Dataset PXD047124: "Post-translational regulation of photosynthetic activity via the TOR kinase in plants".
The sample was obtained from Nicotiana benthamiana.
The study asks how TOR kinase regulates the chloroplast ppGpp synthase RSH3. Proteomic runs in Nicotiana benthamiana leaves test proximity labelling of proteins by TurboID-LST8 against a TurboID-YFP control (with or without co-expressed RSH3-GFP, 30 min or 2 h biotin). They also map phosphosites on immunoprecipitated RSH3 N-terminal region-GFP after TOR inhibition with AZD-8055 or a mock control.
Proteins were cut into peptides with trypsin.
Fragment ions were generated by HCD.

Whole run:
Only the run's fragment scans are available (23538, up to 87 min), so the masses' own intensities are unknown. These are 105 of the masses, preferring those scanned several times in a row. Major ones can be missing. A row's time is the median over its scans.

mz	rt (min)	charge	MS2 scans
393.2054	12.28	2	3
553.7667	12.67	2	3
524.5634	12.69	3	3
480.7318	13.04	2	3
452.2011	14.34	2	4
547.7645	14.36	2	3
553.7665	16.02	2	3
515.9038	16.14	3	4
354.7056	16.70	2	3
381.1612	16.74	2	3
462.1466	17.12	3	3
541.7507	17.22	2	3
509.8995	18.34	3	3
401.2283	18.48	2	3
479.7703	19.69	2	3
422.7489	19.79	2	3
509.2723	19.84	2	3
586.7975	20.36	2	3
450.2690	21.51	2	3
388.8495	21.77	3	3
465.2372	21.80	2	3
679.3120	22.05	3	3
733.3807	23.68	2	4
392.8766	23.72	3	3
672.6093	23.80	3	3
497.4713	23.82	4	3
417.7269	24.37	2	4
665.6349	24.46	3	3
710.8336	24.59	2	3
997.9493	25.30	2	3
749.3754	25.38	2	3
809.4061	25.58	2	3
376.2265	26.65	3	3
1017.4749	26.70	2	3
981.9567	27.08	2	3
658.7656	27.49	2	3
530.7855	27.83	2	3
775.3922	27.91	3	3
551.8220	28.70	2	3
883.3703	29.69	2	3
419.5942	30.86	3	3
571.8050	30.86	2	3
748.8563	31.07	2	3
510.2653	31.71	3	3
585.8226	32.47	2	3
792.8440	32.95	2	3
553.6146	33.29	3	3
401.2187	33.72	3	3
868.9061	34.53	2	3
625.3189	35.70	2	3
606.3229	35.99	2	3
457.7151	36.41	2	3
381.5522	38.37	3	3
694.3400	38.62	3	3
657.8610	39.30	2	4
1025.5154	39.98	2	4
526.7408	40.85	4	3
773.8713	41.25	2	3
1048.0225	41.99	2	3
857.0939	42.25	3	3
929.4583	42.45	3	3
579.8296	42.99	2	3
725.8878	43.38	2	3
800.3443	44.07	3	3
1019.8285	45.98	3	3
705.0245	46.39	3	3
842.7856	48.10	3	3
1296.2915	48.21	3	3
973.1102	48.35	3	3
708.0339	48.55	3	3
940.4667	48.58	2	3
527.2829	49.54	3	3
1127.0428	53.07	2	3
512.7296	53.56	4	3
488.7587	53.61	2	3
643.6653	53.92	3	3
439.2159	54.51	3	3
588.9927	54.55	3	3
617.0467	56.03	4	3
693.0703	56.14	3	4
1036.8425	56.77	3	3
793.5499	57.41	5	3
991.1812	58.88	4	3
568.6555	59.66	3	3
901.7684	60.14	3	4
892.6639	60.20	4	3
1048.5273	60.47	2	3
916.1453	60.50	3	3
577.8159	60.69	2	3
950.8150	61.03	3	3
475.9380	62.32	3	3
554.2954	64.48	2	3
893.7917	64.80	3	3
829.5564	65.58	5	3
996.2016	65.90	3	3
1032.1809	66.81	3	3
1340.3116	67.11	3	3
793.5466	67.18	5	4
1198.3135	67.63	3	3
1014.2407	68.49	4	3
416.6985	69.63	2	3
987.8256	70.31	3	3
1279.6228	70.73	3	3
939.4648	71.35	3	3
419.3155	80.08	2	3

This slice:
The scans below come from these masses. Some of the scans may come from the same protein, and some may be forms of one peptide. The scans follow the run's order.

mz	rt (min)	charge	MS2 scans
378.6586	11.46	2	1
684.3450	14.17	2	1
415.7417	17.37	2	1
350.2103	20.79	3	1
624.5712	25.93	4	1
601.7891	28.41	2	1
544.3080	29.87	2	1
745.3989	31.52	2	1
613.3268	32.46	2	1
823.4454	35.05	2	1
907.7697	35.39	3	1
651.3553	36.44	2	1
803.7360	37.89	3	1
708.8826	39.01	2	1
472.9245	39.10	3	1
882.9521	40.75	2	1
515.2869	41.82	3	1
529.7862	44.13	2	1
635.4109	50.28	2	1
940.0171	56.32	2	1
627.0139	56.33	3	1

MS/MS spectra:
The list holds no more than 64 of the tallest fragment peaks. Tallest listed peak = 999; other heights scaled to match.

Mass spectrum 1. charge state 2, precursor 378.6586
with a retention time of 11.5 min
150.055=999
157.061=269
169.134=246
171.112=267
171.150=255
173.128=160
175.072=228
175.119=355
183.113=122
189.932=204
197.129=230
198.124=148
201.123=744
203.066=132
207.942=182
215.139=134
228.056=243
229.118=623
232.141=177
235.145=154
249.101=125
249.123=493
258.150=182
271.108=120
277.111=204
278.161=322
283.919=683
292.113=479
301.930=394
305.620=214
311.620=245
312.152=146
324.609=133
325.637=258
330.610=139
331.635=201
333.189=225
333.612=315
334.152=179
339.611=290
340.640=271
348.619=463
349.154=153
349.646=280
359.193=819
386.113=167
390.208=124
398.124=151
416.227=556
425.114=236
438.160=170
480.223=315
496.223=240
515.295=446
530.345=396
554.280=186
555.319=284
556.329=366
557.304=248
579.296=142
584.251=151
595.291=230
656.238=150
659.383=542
Top candidate: none found

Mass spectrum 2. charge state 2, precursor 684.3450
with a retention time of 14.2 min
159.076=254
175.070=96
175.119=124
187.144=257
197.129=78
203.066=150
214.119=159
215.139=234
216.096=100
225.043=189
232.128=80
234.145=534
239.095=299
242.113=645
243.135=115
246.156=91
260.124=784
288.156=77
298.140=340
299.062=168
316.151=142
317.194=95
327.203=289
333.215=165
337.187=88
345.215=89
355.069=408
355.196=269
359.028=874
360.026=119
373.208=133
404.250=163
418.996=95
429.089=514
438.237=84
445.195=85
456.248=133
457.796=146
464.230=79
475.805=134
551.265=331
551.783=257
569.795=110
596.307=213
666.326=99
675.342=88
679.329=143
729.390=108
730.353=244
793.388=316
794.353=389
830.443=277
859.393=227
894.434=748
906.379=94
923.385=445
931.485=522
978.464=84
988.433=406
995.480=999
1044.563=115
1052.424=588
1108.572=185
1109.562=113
Top candidate: TGTLTTNQM[Oxidation]AVSK (firm, 99%)
Source protein: P-type Ca(2+) transporter (LOC107781299, A0A1S3Z055, Nicotiana tabacum)
Annotated peaks: 234.145 = y2, 333.215 = y3, 404.250 = y4, 793.388 = y7, 894.434 = y8, 995.480 = y9, 1108.572 = y10, 159.076 = b2, 260.124 = b3, 373.208 = b4, 729.390 = y7-CH4SO, 931.485 = y9-CH4SO, 978.464 = y9-NH3, 1044.563 = y10-CH4SO, 596.307 = y11-H2O(2+), 242.113 = b3-H2O, 355.196 = b4-H2O, 456.248 = b5-H2O, 232.128 = a3, 345.215 = a4, 675.342 = precursor-H2O(2+)
Probably co-isolated: DSIEEDQSM[Oxidation]AAR [z=2] - 175.119 = y1, 203.066 = b2, 246.156 = y2, 316.151 = b3, 317.194 = y3, 445.195 = b4, 464.230 = y4, 923.385 = y8, 1052.424 = y9

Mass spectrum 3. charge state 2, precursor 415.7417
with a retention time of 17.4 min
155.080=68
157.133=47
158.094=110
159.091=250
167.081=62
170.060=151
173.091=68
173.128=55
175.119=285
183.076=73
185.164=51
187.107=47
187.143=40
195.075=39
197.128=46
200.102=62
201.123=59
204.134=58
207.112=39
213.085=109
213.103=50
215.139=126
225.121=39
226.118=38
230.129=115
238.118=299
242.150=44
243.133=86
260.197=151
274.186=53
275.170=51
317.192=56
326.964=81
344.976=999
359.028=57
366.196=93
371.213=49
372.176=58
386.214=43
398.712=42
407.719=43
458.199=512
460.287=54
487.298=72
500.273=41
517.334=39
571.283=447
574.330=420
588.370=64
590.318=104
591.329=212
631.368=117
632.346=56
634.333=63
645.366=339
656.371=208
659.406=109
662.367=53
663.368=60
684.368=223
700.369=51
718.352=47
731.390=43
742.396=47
Top candidate: unknown

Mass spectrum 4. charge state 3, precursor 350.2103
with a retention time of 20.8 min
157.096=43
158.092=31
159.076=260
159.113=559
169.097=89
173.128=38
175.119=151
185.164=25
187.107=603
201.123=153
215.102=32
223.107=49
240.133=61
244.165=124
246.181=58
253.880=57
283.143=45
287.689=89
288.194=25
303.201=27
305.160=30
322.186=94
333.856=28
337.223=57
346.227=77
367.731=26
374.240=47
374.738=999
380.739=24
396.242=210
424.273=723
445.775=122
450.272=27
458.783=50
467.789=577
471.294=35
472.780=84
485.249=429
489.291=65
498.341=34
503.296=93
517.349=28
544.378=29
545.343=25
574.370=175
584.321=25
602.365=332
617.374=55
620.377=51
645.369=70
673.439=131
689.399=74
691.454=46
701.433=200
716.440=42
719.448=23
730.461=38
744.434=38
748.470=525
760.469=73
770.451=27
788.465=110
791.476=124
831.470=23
Top candidate: FLSVIGEKR (fair, 65%)
Annotated peaks: 175.119 = y1, 602.365 = y5, 701.433 = y6, 788.465 = y7, 617.374 = b6, 158.092 = y1-NH3, 770.451 = y7-H2O

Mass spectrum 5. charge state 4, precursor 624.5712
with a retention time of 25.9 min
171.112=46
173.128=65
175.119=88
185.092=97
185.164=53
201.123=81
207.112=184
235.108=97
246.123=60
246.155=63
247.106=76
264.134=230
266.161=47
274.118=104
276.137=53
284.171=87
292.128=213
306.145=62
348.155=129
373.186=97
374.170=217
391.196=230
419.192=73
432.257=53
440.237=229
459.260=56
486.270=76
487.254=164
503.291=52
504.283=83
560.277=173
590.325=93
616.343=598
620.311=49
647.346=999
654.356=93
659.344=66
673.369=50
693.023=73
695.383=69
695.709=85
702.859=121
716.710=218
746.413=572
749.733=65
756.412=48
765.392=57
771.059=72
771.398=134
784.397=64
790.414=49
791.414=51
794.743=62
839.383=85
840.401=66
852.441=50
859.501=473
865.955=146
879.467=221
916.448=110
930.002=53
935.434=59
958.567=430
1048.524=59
Top candidate: [Acetyl]-AAYAAM[Oxidation]KPTKPGLEEPQEQIHK (good, 90%)
Source protein: 40S ribosomal protein S20-2-like (LOC104222031, A0A1U7WA25, Nicotiana sylvestris)
Annotated peaks: 284.171 = y2, 654.356 = y5, 879.467 = y7, 440.237 = y7(2+), 702.859 = y12(2+), 865.955 = y15(2+), 930.002 = y16(2+), 693.023 = y18(3+), 716.710 = y19(3+), 771.059 = y20(3+), 794.743 = y21(3+), 185.092 = b2, 348.155 = b3, 419.192 = b4, 266.161 = y2-H2O, 765.392 = y6-NH3, 560.277 = y9-H2O(2+), 620.311 = precursor-NH3(4+), 306.145 = internal AYA, 771.398 = y20(3+) iso1
Probably co-isolated: QYVLVGSAGTVR [z=2] - 175.119 = y1, 292.128 = b2, 391.196 = b3, 432.257 = y4, 503.291 = y5, 504.283 = b4, 590.325 = y6, 647.346 = y7, 746.413 = y8, 859.501 = y9, 958.567 = y10

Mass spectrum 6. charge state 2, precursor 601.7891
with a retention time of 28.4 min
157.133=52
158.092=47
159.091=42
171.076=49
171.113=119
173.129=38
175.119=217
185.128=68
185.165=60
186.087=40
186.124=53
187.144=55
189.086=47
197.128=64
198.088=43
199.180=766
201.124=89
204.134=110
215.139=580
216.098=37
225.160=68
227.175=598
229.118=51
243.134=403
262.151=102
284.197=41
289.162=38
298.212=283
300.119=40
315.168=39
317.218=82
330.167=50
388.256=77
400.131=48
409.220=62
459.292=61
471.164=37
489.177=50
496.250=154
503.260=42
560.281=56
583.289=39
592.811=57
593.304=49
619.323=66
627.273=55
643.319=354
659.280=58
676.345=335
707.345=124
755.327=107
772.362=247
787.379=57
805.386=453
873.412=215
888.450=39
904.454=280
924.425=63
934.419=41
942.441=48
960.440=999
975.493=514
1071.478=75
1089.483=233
Top candidate: LESTEFSFSR (firm, 99%)
Source protein: Uncharacterized protein LOC104244070 (LOC104244070, A0A1U7Y6V9, Nicotiana sylvestris)
Annotated peaks: 175.119 = y1, 262.151 = y2, 409.220 = y3, 496.250 = y4, 643.319 = y5, 772.362 = y6, 873.412 = y7, 960.440 = y8, 1089.483 = y9, 243.134 = b2, 330.167 = b3, 158.092 = y1-NH3, 1071.478 = y9-H2O, 215.139 = a2, 171.076 = internal ST-H2O, 189.086 = internal ST

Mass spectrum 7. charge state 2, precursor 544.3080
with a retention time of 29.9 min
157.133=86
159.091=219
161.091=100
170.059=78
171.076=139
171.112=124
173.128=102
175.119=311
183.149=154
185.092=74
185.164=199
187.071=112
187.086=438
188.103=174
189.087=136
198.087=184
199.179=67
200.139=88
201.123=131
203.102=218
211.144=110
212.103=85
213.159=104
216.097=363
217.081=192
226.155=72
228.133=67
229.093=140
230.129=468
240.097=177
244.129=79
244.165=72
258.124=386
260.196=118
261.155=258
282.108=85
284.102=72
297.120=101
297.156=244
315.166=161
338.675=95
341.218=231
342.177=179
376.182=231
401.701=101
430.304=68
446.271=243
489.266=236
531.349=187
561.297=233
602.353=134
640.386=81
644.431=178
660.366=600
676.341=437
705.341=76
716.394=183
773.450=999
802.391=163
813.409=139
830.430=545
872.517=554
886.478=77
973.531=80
Top candidate: NTVLVDAISR (tentative, 50%); or NTVLVDALSR (tentative, 50%)
Source protein: Protein argonaute 1-like (LOC104220986, A0A1U7W6I0, Nicotiana sylvestris)
Annotated peaks (top candidate): 175.119 = y1, 446.271 = y4, 561.297 = y5, 660.366 = y6, 773.450 = y7, 872.517 = y8, 216.097 = b2, 315.166 = b3, 198.087 = b2-H2O, 297.156 = b3-H2O, 188.103 = a2

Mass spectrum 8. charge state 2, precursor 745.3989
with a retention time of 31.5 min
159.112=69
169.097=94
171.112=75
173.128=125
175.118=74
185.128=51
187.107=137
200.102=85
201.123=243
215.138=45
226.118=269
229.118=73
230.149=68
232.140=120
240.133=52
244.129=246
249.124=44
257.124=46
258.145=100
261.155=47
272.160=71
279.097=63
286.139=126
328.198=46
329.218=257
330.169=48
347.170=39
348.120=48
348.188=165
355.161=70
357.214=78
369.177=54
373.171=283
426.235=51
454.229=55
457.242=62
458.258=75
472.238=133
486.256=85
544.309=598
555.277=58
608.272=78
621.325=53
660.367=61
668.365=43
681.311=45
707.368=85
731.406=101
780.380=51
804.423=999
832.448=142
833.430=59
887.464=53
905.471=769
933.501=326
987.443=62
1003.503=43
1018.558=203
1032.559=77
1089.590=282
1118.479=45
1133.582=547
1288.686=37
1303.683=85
Top candidate: VSGIDITPYPVSGGK (firm, 99%)
Source protein: Phosphatidylglycerol/phosphatidylinositol transfer protein DDB_G0282179 isoform X1 (LOC104210839, A0A1U7UPR6, Nicotiana sylvestris)
Annotated peaks: 261.155 = y3, 348.188 = y4, 544.309 = y6, 707.368 = y7, 804.423 = y8, 905.471 = y9, 1018.558 = y10, 1133.582 = y11, 1303.683 = y13, 187.107 = b2, 244.129 = b3, 357.214 = b4, 472.238 = b5, 887.464 = y9-H2O, 169.097 = b2-H2O, 226.118 = b3-H2O, 454.229 = b5-H2O, 668.365 = b7-H2O, 159.112 = a2, 329.218 = a4, 171.112 = internal GI, 201.123 = internal ID-CO, 215.138 = internal IT, 229.118 = internal ID, 240.133 = internal SGI-H2O, 258.145 = internal SGI, 286.139 = internal GID, 373.171 = internal SGID, 457.242 = internal PYPV

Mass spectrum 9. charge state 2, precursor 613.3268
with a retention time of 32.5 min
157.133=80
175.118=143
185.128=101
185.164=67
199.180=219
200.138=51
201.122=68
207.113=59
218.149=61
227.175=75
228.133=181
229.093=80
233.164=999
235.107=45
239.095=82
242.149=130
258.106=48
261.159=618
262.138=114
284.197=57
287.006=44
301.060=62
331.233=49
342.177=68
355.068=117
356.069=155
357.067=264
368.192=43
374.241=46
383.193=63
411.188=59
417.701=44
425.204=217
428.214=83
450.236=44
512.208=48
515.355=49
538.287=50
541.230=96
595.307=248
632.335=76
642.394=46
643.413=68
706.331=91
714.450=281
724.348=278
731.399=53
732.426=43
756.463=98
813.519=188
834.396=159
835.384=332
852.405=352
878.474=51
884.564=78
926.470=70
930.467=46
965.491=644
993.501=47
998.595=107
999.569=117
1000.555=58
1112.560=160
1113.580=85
Top candidate: LFIQEGIYDK (firm, 99%)
Source protein: Aldehyde dehydrogenase family 2 member C4 (LOC104248982, A0A1U7YY37, Nicotiana sylvestris)
Annotated peaks: 262.138 = y2, 425.204 = y3, 538.287 = y4, 595.307 = y5, 724.348 = y6, 852.405 = y7, 965.491 = y8, 1112.560 = y9, 261.159 = b2, 374.241 = b3, 706.331 = y6-H2O, 834.396 = y7-H2O, 835.384 = y7-NH3, 417.701 = y7-H2O(2+), 233.164 = a2, 242.149 = internal IQ, 258.106 = internal QE, 428.214 = internal IQEG

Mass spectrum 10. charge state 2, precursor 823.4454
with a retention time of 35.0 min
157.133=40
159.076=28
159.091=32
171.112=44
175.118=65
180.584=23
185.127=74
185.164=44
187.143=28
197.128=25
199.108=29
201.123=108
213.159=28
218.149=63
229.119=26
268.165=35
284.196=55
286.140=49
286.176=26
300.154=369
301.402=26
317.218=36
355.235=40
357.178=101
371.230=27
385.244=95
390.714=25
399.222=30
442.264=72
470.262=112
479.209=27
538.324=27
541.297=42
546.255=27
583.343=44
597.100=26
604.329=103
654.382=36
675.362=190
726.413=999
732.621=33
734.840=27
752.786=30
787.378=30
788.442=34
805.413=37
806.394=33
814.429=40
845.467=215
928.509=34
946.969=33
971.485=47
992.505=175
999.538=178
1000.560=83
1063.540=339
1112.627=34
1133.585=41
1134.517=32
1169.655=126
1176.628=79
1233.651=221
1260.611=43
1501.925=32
Top candidate: LADIGIAM[Oxidation]GIAGTEVAK (firm, 99%)
Source protein: P-type Ca(2+) transporter (LOC107781299, A0A1S3Z055, Nicotiana tabacum)
Annotated peaks: 218.149 = y2, 317.218 = y3, 604.329 = y6, 675.362 = y7, 788.442 = y8, 845.467 = y9, 992.505 = y10, 1063.540 = y11, 1176.628 = y12, 1233.651 = y13, 185.127 = b2, 300.154 = b3, 470.262 = b5, 583.343 = b6, 654.382 = b7, 201.123 = y2-NH3, 928.509 = y10-CH4SO, 999.538 = y11-CH4SO, 1112.627 = y12-CH4SO, 1169.655 = y13-CH4SO, 157.133 = a2, 442.264 = a5, 814.429 = precursor-H2O(2+), 159.076 = internal GT, 171.112 = internal IG, 229.119 = internal DI, 284.196 = internal IGI, 286.140 = internal DIG, 355.235 = internal IGIA, 357.178 = internal ADIG, 399.222 = internal DIGI

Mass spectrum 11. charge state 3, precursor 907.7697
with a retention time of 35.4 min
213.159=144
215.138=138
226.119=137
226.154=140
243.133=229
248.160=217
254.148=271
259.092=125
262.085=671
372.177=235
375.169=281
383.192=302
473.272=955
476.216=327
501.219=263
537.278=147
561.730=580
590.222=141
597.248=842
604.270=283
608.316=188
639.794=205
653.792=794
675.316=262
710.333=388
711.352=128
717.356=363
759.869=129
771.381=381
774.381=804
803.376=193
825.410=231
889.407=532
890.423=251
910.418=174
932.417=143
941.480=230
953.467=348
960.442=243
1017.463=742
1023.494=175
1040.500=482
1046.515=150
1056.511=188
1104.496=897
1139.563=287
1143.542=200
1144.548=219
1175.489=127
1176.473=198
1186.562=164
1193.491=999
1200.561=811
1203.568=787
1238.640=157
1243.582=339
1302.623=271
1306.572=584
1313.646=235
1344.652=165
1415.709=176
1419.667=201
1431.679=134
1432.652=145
Top candidate: NMITGAAQM[Dioxidation]DGAILVVSGADGPM[Oxidation]PQTK (speculative, 20%); or NM[Dioxidation]ITGAAQMDGAILVVSGADGPM[Oxidation]PQTK (speculative, 15%)
Source protein: Elongation factor TuB, chloroplastic (TUFB, Q43364, Nicotiana sylvestris), if the peptide is right
Annotated peaks (top candidate): 248.160 = y2, 473.272 = y4, 717.356 = y6, 774.381 = y7, 889.407 = y8, 960.442 = y9, 1017.463 = y10, 1104.496 = y11, 1203.568 = y12, 1302.623 = y13, 1415.709 = y14, 1193.491 = b12, 1306.572 = b13, 1419.667 = b14, 825.410 = y8-CH4SO, 953.467 = y10-CH4SO, 1040.500 = y11-CH4SO, 1139.563 = y12-CH4SO, 1238.640 = y13-CH4SO, 1175.489 = b12-H2O, 1176.473 = b12-NH3

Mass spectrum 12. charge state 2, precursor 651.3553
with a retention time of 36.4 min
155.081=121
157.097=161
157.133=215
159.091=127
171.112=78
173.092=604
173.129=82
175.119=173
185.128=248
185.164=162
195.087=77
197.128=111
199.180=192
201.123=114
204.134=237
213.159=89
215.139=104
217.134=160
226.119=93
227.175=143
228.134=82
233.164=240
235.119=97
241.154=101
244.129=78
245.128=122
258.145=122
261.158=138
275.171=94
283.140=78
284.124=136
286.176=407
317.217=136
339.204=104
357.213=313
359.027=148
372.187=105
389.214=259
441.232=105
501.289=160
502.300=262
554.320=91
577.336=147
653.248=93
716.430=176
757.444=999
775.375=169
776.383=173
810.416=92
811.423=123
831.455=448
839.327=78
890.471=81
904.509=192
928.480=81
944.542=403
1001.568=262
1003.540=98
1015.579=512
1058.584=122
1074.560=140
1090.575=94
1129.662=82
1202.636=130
Top candidate: VGSGPFPTEILGK (good, 90%)
Source protein: Adenylosuccinate synthetase, chloroplastic (LOC104233451, A0A1U7XDW7, Nicotiana sylvestris)
Annotated peaks: 204.134 = y2, 317.217 = y3, 757.444 = y7, 904.509 = y8, 1001.568 = y9, 501.289 = y9(2+), 1058.584 = y10, 1202.636 = y12, 157.097 = b2, 244.129 = b3, 226.119 = b3-H2O, 283.140 = b4-H2O, 441.232 = internal PTEI, 554.320 = internal PTEIL
Probably co-isolated: TAIAIDTILNQK [z=2] - 173.092 = b2, 275.171 = y2, 286.176 = b3, 357.213 = b4, 389.214 = y3, 502.300 = y4, 716.430 = y6, 831.455 = y7, 944.542 = y8, 1015.579 = y9

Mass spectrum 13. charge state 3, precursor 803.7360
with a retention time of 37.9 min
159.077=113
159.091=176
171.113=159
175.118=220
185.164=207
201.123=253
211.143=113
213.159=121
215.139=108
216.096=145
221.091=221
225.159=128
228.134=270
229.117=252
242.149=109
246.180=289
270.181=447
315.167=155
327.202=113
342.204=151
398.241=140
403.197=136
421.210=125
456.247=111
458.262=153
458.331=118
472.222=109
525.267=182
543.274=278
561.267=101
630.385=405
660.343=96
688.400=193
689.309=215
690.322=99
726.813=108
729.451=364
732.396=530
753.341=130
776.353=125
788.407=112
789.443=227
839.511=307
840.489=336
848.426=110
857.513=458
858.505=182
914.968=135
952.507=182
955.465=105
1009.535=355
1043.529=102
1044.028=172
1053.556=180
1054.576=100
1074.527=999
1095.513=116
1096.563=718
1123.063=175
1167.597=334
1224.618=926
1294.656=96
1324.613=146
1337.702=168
Top candidate: YGTGSISGHFSQDNVQVGDLVVK at M+2 (good, 90%)
Source protein: Cyprosin-like (LOC104247607, A0A1U7YFP5, Nicotiana sylvestris)
Annotated peaks: 246.180 = y2, 458.331 = y4, 630.385 = y6, 729.451 = y7, 857.513 = y8, 914.968 = y17(2+), 1043.529 = y20(2+), 221.091 = b2, 839.511 = y8-H2O, 840.489 = y8-NH3, 561.267 = b6-H2O, 1044.028 = y20(2+) iso1

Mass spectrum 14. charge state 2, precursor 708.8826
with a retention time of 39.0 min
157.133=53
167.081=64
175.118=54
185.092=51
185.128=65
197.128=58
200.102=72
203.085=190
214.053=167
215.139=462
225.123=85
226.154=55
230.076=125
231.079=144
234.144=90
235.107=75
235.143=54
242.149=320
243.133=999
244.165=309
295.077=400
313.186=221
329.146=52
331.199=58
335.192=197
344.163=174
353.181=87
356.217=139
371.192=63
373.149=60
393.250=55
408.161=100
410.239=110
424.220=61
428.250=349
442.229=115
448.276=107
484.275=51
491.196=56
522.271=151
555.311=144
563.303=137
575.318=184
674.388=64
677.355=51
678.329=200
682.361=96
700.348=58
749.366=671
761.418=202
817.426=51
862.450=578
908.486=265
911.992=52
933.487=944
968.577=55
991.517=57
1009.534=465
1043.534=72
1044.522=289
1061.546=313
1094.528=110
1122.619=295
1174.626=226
Top candidate: LEIQAIADDITSK (firm, 99%)
Source protein: Cytochrome b6 (LOC107769160, A0A1S3XVT6, Nicotiana tabacum)
Annotated peaks: 234.144 = y2, 335.192 = y3, 448.276 = y4, 563.303 = y5, 678.329 = y6, 749.366 = y7, 862.450 = y8, 933.487 = y9, 1061.546 = y10, 1174.626 = y11, 243.133 = b2, 356.217 = b3, 484.275 = b4, 555.311 = b5, 1043.534 = y10-H2O, 1044.522 = y10-NH3, 522.271 = y10-H2O(2+), 225.123 = b2-H2O, 215.139 = a2, 157.133 = internal AI-CO, 185.128 = internal AI, 200.102 = internal QA, 242.149 = internal IQ, 313.186 = internal IQA, 353.181 = internal EIQ-H2O, 371.192 = internal EIQ, 442.229 = internal EIQA
Probably co-isolated: M[Oxidation]M[Oxidation]LTFSVFPSPK [z=2] - 244.165 = y2, 295.077 = b2, 331.199 = y3, 408.161 = b3, 428.250 = y4, 575.318 = y5, 674.388 = y6, 761.418 = y7, 908.486 = y8, 1009.534 = y9, 1122.619 = y10

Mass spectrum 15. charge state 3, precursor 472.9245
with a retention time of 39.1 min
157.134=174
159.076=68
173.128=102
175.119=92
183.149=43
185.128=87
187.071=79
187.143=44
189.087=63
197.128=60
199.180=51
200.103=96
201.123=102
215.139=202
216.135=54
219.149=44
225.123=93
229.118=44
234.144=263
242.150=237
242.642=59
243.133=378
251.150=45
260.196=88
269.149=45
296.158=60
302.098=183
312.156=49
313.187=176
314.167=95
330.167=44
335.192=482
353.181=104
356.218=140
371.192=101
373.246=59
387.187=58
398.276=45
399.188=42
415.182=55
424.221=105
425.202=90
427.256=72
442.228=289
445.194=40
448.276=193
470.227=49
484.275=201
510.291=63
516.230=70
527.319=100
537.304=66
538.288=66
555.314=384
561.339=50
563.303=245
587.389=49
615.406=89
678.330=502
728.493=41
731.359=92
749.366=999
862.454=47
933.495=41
Same neutral mass as scan 14, in a different charge state and at about the same time. Shared peaks include that scan's y2, y3, y4, y5, y6, y7, y8 and y9.
Top candidate: LEIQAIADDITSK (firm, 99%)
Source protein: Cytochrome b6 (LOC107769160, A0A1S3XVT6, Nicotiana tabacum)
Annotated peaks: 234.144 = y2, 335.192 = y3, 448.276 = y4, 563.303 = y5, 678.330 = y6, 749.366 = y7, 862.454 = y8, 933.495 = y9, 243.133 = b2, 356.218 = b3, 484.275 = b4, 555.314 = b5, 216.135 = y2-H2O, 731.359 = y7-H2O, 225.123 = b2-H2O, 537.304 = b5-H2O, 538.288 = b5-NH3, 215.139 = a2, 527.319 = a5, 157.134 = internal AI-CO, 159.076 = internal AD-CO, 185.128 = internal AI, 187.071 = internal AD, 189.087 = internal TS, 200.103 = internal QA, 201.123 = internal DI-CO, 229.118 = internal DI, 242.150 = internal IQ, 302.098 = internal ADD, 312.156 = internal DIT-H2O, 313.187 = internal IQA, 330.167 = internal DIT, 353.181 = internal EIQ-H2O, 371.192 = internal EIQ, 415.182 = internal IADD, 442.228 = internal EIQA, 445.194 = internal DDIT

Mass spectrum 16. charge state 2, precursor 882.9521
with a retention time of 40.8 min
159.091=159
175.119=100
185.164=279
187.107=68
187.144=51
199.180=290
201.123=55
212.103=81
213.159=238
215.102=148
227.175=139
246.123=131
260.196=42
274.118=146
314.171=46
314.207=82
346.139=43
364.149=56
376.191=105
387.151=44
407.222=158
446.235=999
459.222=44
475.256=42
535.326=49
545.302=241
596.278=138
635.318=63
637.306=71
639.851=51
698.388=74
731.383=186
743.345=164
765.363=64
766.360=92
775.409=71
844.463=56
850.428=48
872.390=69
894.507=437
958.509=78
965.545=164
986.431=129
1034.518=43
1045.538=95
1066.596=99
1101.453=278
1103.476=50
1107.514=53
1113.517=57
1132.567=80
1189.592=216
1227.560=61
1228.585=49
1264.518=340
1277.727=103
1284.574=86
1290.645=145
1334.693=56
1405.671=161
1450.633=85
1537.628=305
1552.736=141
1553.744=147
Top candidate: VIFDTGSSNLWVPSSR (firm, 99%)
Source protein: Cyprosin-like (LOC104247607, A0A1U7YFP5, Nicotiana sylvestris)
Annotated peaks: 175.119 = y1, 446.235 = y4, 545.302 = y5, 731.383 = y6, 844.463 = y7, 958.509 = y8, 1045.538 = y9, 1132.567 = y10, 1189.592 = y11, 1290.645 = y12, 1405.671 = y13, 1552.736 = y14, 213.159 = b2, 475.256 = b4, 1034.518 = b10, 637.306 = y12-NH3(2+), 185.164 = a2, 346.139 = internal FDT-H2O, 364.149 = internal FDT, 159.091 = Imm-W, 1553.744 = y14 iso1

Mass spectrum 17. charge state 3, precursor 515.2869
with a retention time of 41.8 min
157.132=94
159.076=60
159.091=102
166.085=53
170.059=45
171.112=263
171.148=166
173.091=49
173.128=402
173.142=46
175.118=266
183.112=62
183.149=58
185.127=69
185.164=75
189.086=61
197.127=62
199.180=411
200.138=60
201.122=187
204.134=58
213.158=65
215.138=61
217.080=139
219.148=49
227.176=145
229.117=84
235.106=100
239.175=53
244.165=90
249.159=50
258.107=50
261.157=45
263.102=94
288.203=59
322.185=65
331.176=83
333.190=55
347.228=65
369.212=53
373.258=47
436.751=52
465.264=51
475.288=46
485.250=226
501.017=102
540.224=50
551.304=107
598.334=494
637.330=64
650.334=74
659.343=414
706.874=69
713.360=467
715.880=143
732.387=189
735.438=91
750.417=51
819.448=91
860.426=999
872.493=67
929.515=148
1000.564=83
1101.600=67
Top candidate: ILSETAGHFLQSLK (firm, 99%)
Source protein: Proteasome activator subunit 4 isoform X1 (LOC104214177, A0A1U7VIF7, Nicotiana sylvestris)
Annotated peaks: 347.228 = y3, 475.288 = y4, 735.438 = y6, 872.493 = y7, 436.751 = y7(2+), 929.515 = y8, 465.264 = y8(2+), 1000.564 = y9, 1101.600 = y10, 551.304 = y10(2+), 659.343 = y12(2+), 715.880 = y13(2+), 227.176 = b2, 650.334 = y12-H2O(2+), 706.874 = y13-H2O(2+), 199.180 = a2
Probably co-isolated: AVFDLYFR [z=2] - 171.112 = b2, 175.118 = y1, 322.185 = y2, 485.250 = y3, 598.334 = y4, 713.360 = y5, 860.426 = y6

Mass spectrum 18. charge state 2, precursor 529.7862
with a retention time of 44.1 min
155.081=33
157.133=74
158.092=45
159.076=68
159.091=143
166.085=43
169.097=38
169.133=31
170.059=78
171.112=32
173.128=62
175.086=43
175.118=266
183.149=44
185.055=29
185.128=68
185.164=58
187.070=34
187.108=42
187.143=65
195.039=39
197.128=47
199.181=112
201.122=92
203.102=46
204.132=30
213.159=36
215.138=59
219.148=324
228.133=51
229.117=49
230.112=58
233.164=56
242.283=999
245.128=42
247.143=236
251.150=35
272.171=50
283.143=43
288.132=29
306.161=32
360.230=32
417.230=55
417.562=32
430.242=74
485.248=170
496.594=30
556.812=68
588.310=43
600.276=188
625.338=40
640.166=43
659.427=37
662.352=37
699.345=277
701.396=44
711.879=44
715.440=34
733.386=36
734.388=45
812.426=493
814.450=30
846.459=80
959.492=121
Top candidate: VFLVDYFR (firm, 99%)
Source protein: Protein argonaute 2 (LOC104231256, A0A1U7WV82, Nicotiana sylvestris)
Annotated peaks: 175.118 = y1, 485.248 = y3, 600.276 = y4, 699.345 = y5, 812.426 = y6, 959.492 = y7, 247.143 = b2, 360.230 = b3, 158.092 = y1-NH3, 219.148 = a2

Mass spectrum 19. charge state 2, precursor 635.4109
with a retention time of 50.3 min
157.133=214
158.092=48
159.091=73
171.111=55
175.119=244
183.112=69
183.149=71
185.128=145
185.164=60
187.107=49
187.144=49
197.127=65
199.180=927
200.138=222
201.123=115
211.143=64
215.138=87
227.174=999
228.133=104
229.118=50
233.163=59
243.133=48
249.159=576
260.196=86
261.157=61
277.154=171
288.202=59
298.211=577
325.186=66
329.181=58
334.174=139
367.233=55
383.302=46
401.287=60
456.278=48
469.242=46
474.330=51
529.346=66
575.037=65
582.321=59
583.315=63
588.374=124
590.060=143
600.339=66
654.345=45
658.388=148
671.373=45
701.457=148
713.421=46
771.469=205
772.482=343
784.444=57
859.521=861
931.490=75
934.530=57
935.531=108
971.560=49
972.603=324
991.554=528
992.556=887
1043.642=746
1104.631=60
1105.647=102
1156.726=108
Top candidate: ILAISALNTLLK (firm, 99%)
Source protein: Proteasome activator subunit 4 isoform X1 (LOC104214177, A0A1U7VIF7, Nicotiana sylvestris)
Annotated peaks: 260.196 = y2, 474.330 = y4, 588.374 = y5, 701.457 = y6, 772.482 = y7, 859.521 = y8, 972.603 = y9, 1043.642 = y10, 1156.726 = y11, 227.174 = b2, 298.211 = b3, 199.180 = a2, 157.133 = internal LA-CO, 183.112 = internal IS-H2O, 185.128 = internal LA, 187.144 = internal TL-CO, 197.127 = internal TL-H2O, 200.138 = internal LN-CO, 201.123 = internal IS, 215.138 = internal TL, 228.133 = internal LN, 329.181 = internal LNT

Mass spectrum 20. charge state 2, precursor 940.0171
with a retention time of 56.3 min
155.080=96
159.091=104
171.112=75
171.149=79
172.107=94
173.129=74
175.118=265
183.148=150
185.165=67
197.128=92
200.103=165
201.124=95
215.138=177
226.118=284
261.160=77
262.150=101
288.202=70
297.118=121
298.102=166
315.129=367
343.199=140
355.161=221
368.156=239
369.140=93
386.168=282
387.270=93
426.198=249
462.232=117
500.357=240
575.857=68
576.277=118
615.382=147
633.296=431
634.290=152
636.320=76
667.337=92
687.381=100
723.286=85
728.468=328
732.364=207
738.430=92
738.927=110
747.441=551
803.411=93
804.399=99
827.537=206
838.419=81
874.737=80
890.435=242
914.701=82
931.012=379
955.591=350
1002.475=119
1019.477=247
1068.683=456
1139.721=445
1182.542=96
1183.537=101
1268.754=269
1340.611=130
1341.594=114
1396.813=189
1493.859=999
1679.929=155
Top candidate: QADAPQEALQVLDIVLR (firm, 99%)
Source protein: Protein argonaute 1-like (LOC104220986, A0A1U7W6I0, Nicotiana sylvestris)
Annotated peaks: 175.118 = y1, 288.202 = y2, 387.270 = y3, 500.357 = y4, 615.382 = y5, 728.468 = y6, 827.537 = y7, 955.591 = y8, 1068.683 = y9, 1139.721 = y10, 1268.754 = y11, 1396.813 = y12, 1493.859 = y13, 747.441 = y13(2+), 1679.929 = y15, 200.103 = b2, 315.129 = b3, 386.168 = b4, 738.430 = y13-H2O(2+), 738.927 = y13-NH3(2+), 297.118 = b3-H2O, 298.102 = b3-NH3, 368.156 = b4-H2O, 369.140 = b4-NH3, 723.286 = b7-NH3, 172.107 = a2, 931.012 = precursor-H2O(2+), 226.118 = internal PQ, 355.161 = internal PQE, 426.198 = internal APQE, 667.337 = internal PQEALQ

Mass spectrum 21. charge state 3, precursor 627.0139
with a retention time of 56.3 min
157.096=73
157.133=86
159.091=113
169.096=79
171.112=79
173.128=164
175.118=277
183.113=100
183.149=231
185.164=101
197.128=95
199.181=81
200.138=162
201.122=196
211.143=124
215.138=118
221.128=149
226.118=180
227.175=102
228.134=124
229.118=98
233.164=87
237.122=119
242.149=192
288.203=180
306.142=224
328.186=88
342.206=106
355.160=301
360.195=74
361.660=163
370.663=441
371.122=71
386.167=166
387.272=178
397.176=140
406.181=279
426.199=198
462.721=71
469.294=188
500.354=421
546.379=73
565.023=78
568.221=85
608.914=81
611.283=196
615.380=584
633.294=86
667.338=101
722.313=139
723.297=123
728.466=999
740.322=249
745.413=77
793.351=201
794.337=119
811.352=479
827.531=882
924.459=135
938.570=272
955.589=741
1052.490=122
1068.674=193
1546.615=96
The same neutral mass as scan 20, at another charge and at about the same time. Shared peaks include that scan's y2, y3, y4, y5, y6, y7, y8 and y9.
Top candidate: QADAPQEALQVLDIVLR (firm, 99%)
Source protein: Protein argonaute 1-like (LOC104220986, A0A1U7W6I0, Nicotiana sylvestris)
Annotated peaks: 175.118 = y1, 288.203 = y2, 387.272 = y3, 500.354 = y4, 615.380 = y5, 728.466 = y6, 827.531 = y7, 955.589 = y8, 1068.674 = y9, 386.167 = b4, 611.283 = b6, 740.322 = b7, 811.352 = b8, 1052.490 = b10, 938.570 = y8-NH3, 469.294 = y8-H2O(2+), 722.313 = b7-H2O, 723.297 = b7-NH3, 793.351 = b8-H2O, 794.337 = b8-NH3, 169.096 = internal AP, 200.138 = internal QV-CO, 201.122 = internal LD-CO, 226.118 = internal PQ, 228.134 = internal QV, 229.118 = internal LD, 242.149 = internal LQ, 328.186 = internal VLD, 355.160 = internal PQE, 426.199 = internal APQE, 667.338 = internal PQEALQ

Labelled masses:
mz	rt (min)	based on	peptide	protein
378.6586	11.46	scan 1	not assigned	-
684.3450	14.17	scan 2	TGTLTTNQM[Oxidation]AVSK	P-type Ca(2+) transporter (A0A1S3Z055)
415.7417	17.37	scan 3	not assigned	-
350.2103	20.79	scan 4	FLSVIGEKR (uncertain)	-
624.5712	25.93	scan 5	[Acetyl]-AAYAAM[Oxidation]KPTKPGLEEPQEQIHK	40S ribosomal protein S20-2-like (A0A1U7WA25)
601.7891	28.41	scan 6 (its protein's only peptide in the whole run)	LESTEFSFSR	Uncharacterized protein LOC104244070 (A0A1U7Y6V9) (rests on one peptide)
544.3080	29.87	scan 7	NTVLVDAISR (I or L uncertain)	Protein argonaute 1-like (A0A1U7W6I0)
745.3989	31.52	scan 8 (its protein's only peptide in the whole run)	VSGIDITPYPVSGGK	Phosphatidylglycerol/phosphatidylinositol transfer protein DDB_G0282179 isoform X1 (A0A1U7UPR6) (rests on one peptide)
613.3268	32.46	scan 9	LFIQEGIYDK	Aldehyde dehydrogenase family 2 member C4 (A0A1U7YY37)
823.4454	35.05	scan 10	LADIGIAM[Oxidation]GIAGTEVAK	P-type Ca(2+) transporter (A0A1S3Z055)
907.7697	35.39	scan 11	NMITGAAQM[Dioxidation]DGAILVVSGADGPM[Oxidation]PQTK (only a guess)	TUFB, if the peptide is right
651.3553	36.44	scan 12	VGSGPFPTEILGK	Adenylosuccinate synthetase, chloroplastic (A0A1U7XDW7)
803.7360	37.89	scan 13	YGTGSISGHFSQDNVQVGDLVVK at M+2	Cyprosin-like (A0A1U7YFP5)
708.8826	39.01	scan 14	LEIQAIADDITSK	Cytochrome b6 (A0A1S3XVT6)
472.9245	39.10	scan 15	LEIQAIADDITSK	Cytochrome b6 (A0A1S3XVT6)
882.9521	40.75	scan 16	VIFDTGSSNLWVPSSR	Cyprosin-like (A0A1U7YFP5)
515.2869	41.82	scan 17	ILSETAGHFLQSLK	Proteasome activator subunit 4 isoform X1 (A0A1U7VIF7)
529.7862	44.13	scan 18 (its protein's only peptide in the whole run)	VFLVDYFR	Protein argonaute 2 (A0A1U7WV82) (rests on one peptide)
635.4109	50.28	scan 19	ILAISALNTLLK	Proteasome activator subunit 4 isoform X1 (A0A1U7VIF7)
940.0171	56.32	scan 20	QADAPQEALQVLDIVLR	Protein argonaute 1-like (A0A1U7W6I0)
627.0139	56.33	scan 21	QADAPQEALQVLDIVLR	Protein argonaute 1-like (A0A1U7W6I0)

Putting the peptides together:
- Scans 2 and 10: 2 peptides of P-type Ca(2+) transporter (LOC107781299, A0A1S3Z055, Nicotiana tabacum). These scans cover residues 386-398 and 744-760 of its 1062 residues.
- Scans 7, 20 and 21: 2 peptides of Protein argonaute 1-like (LOC104220986, A0A1U7W6I0, Nicotiana sylvestris). These scans cover residues 356-372 and 782-791 of its 1098 residues.
- Scans 13 and 16: 2 peptides of Cyprosin-like (LOC104247607, A0A1U7YFP5, Nicotiana sylvestris). These scans cover residues 98-113 and 145-167 of its 506 residues.
- Scans 17 and 19: 2 peptides of Proteasome activator subunit 4 isoform X1 (LOC104214177, A0A1U7VIF7, Nicotiana sylvestris). These scans cover residues 1158-1171 and 1179-1190 of its 1815 residues.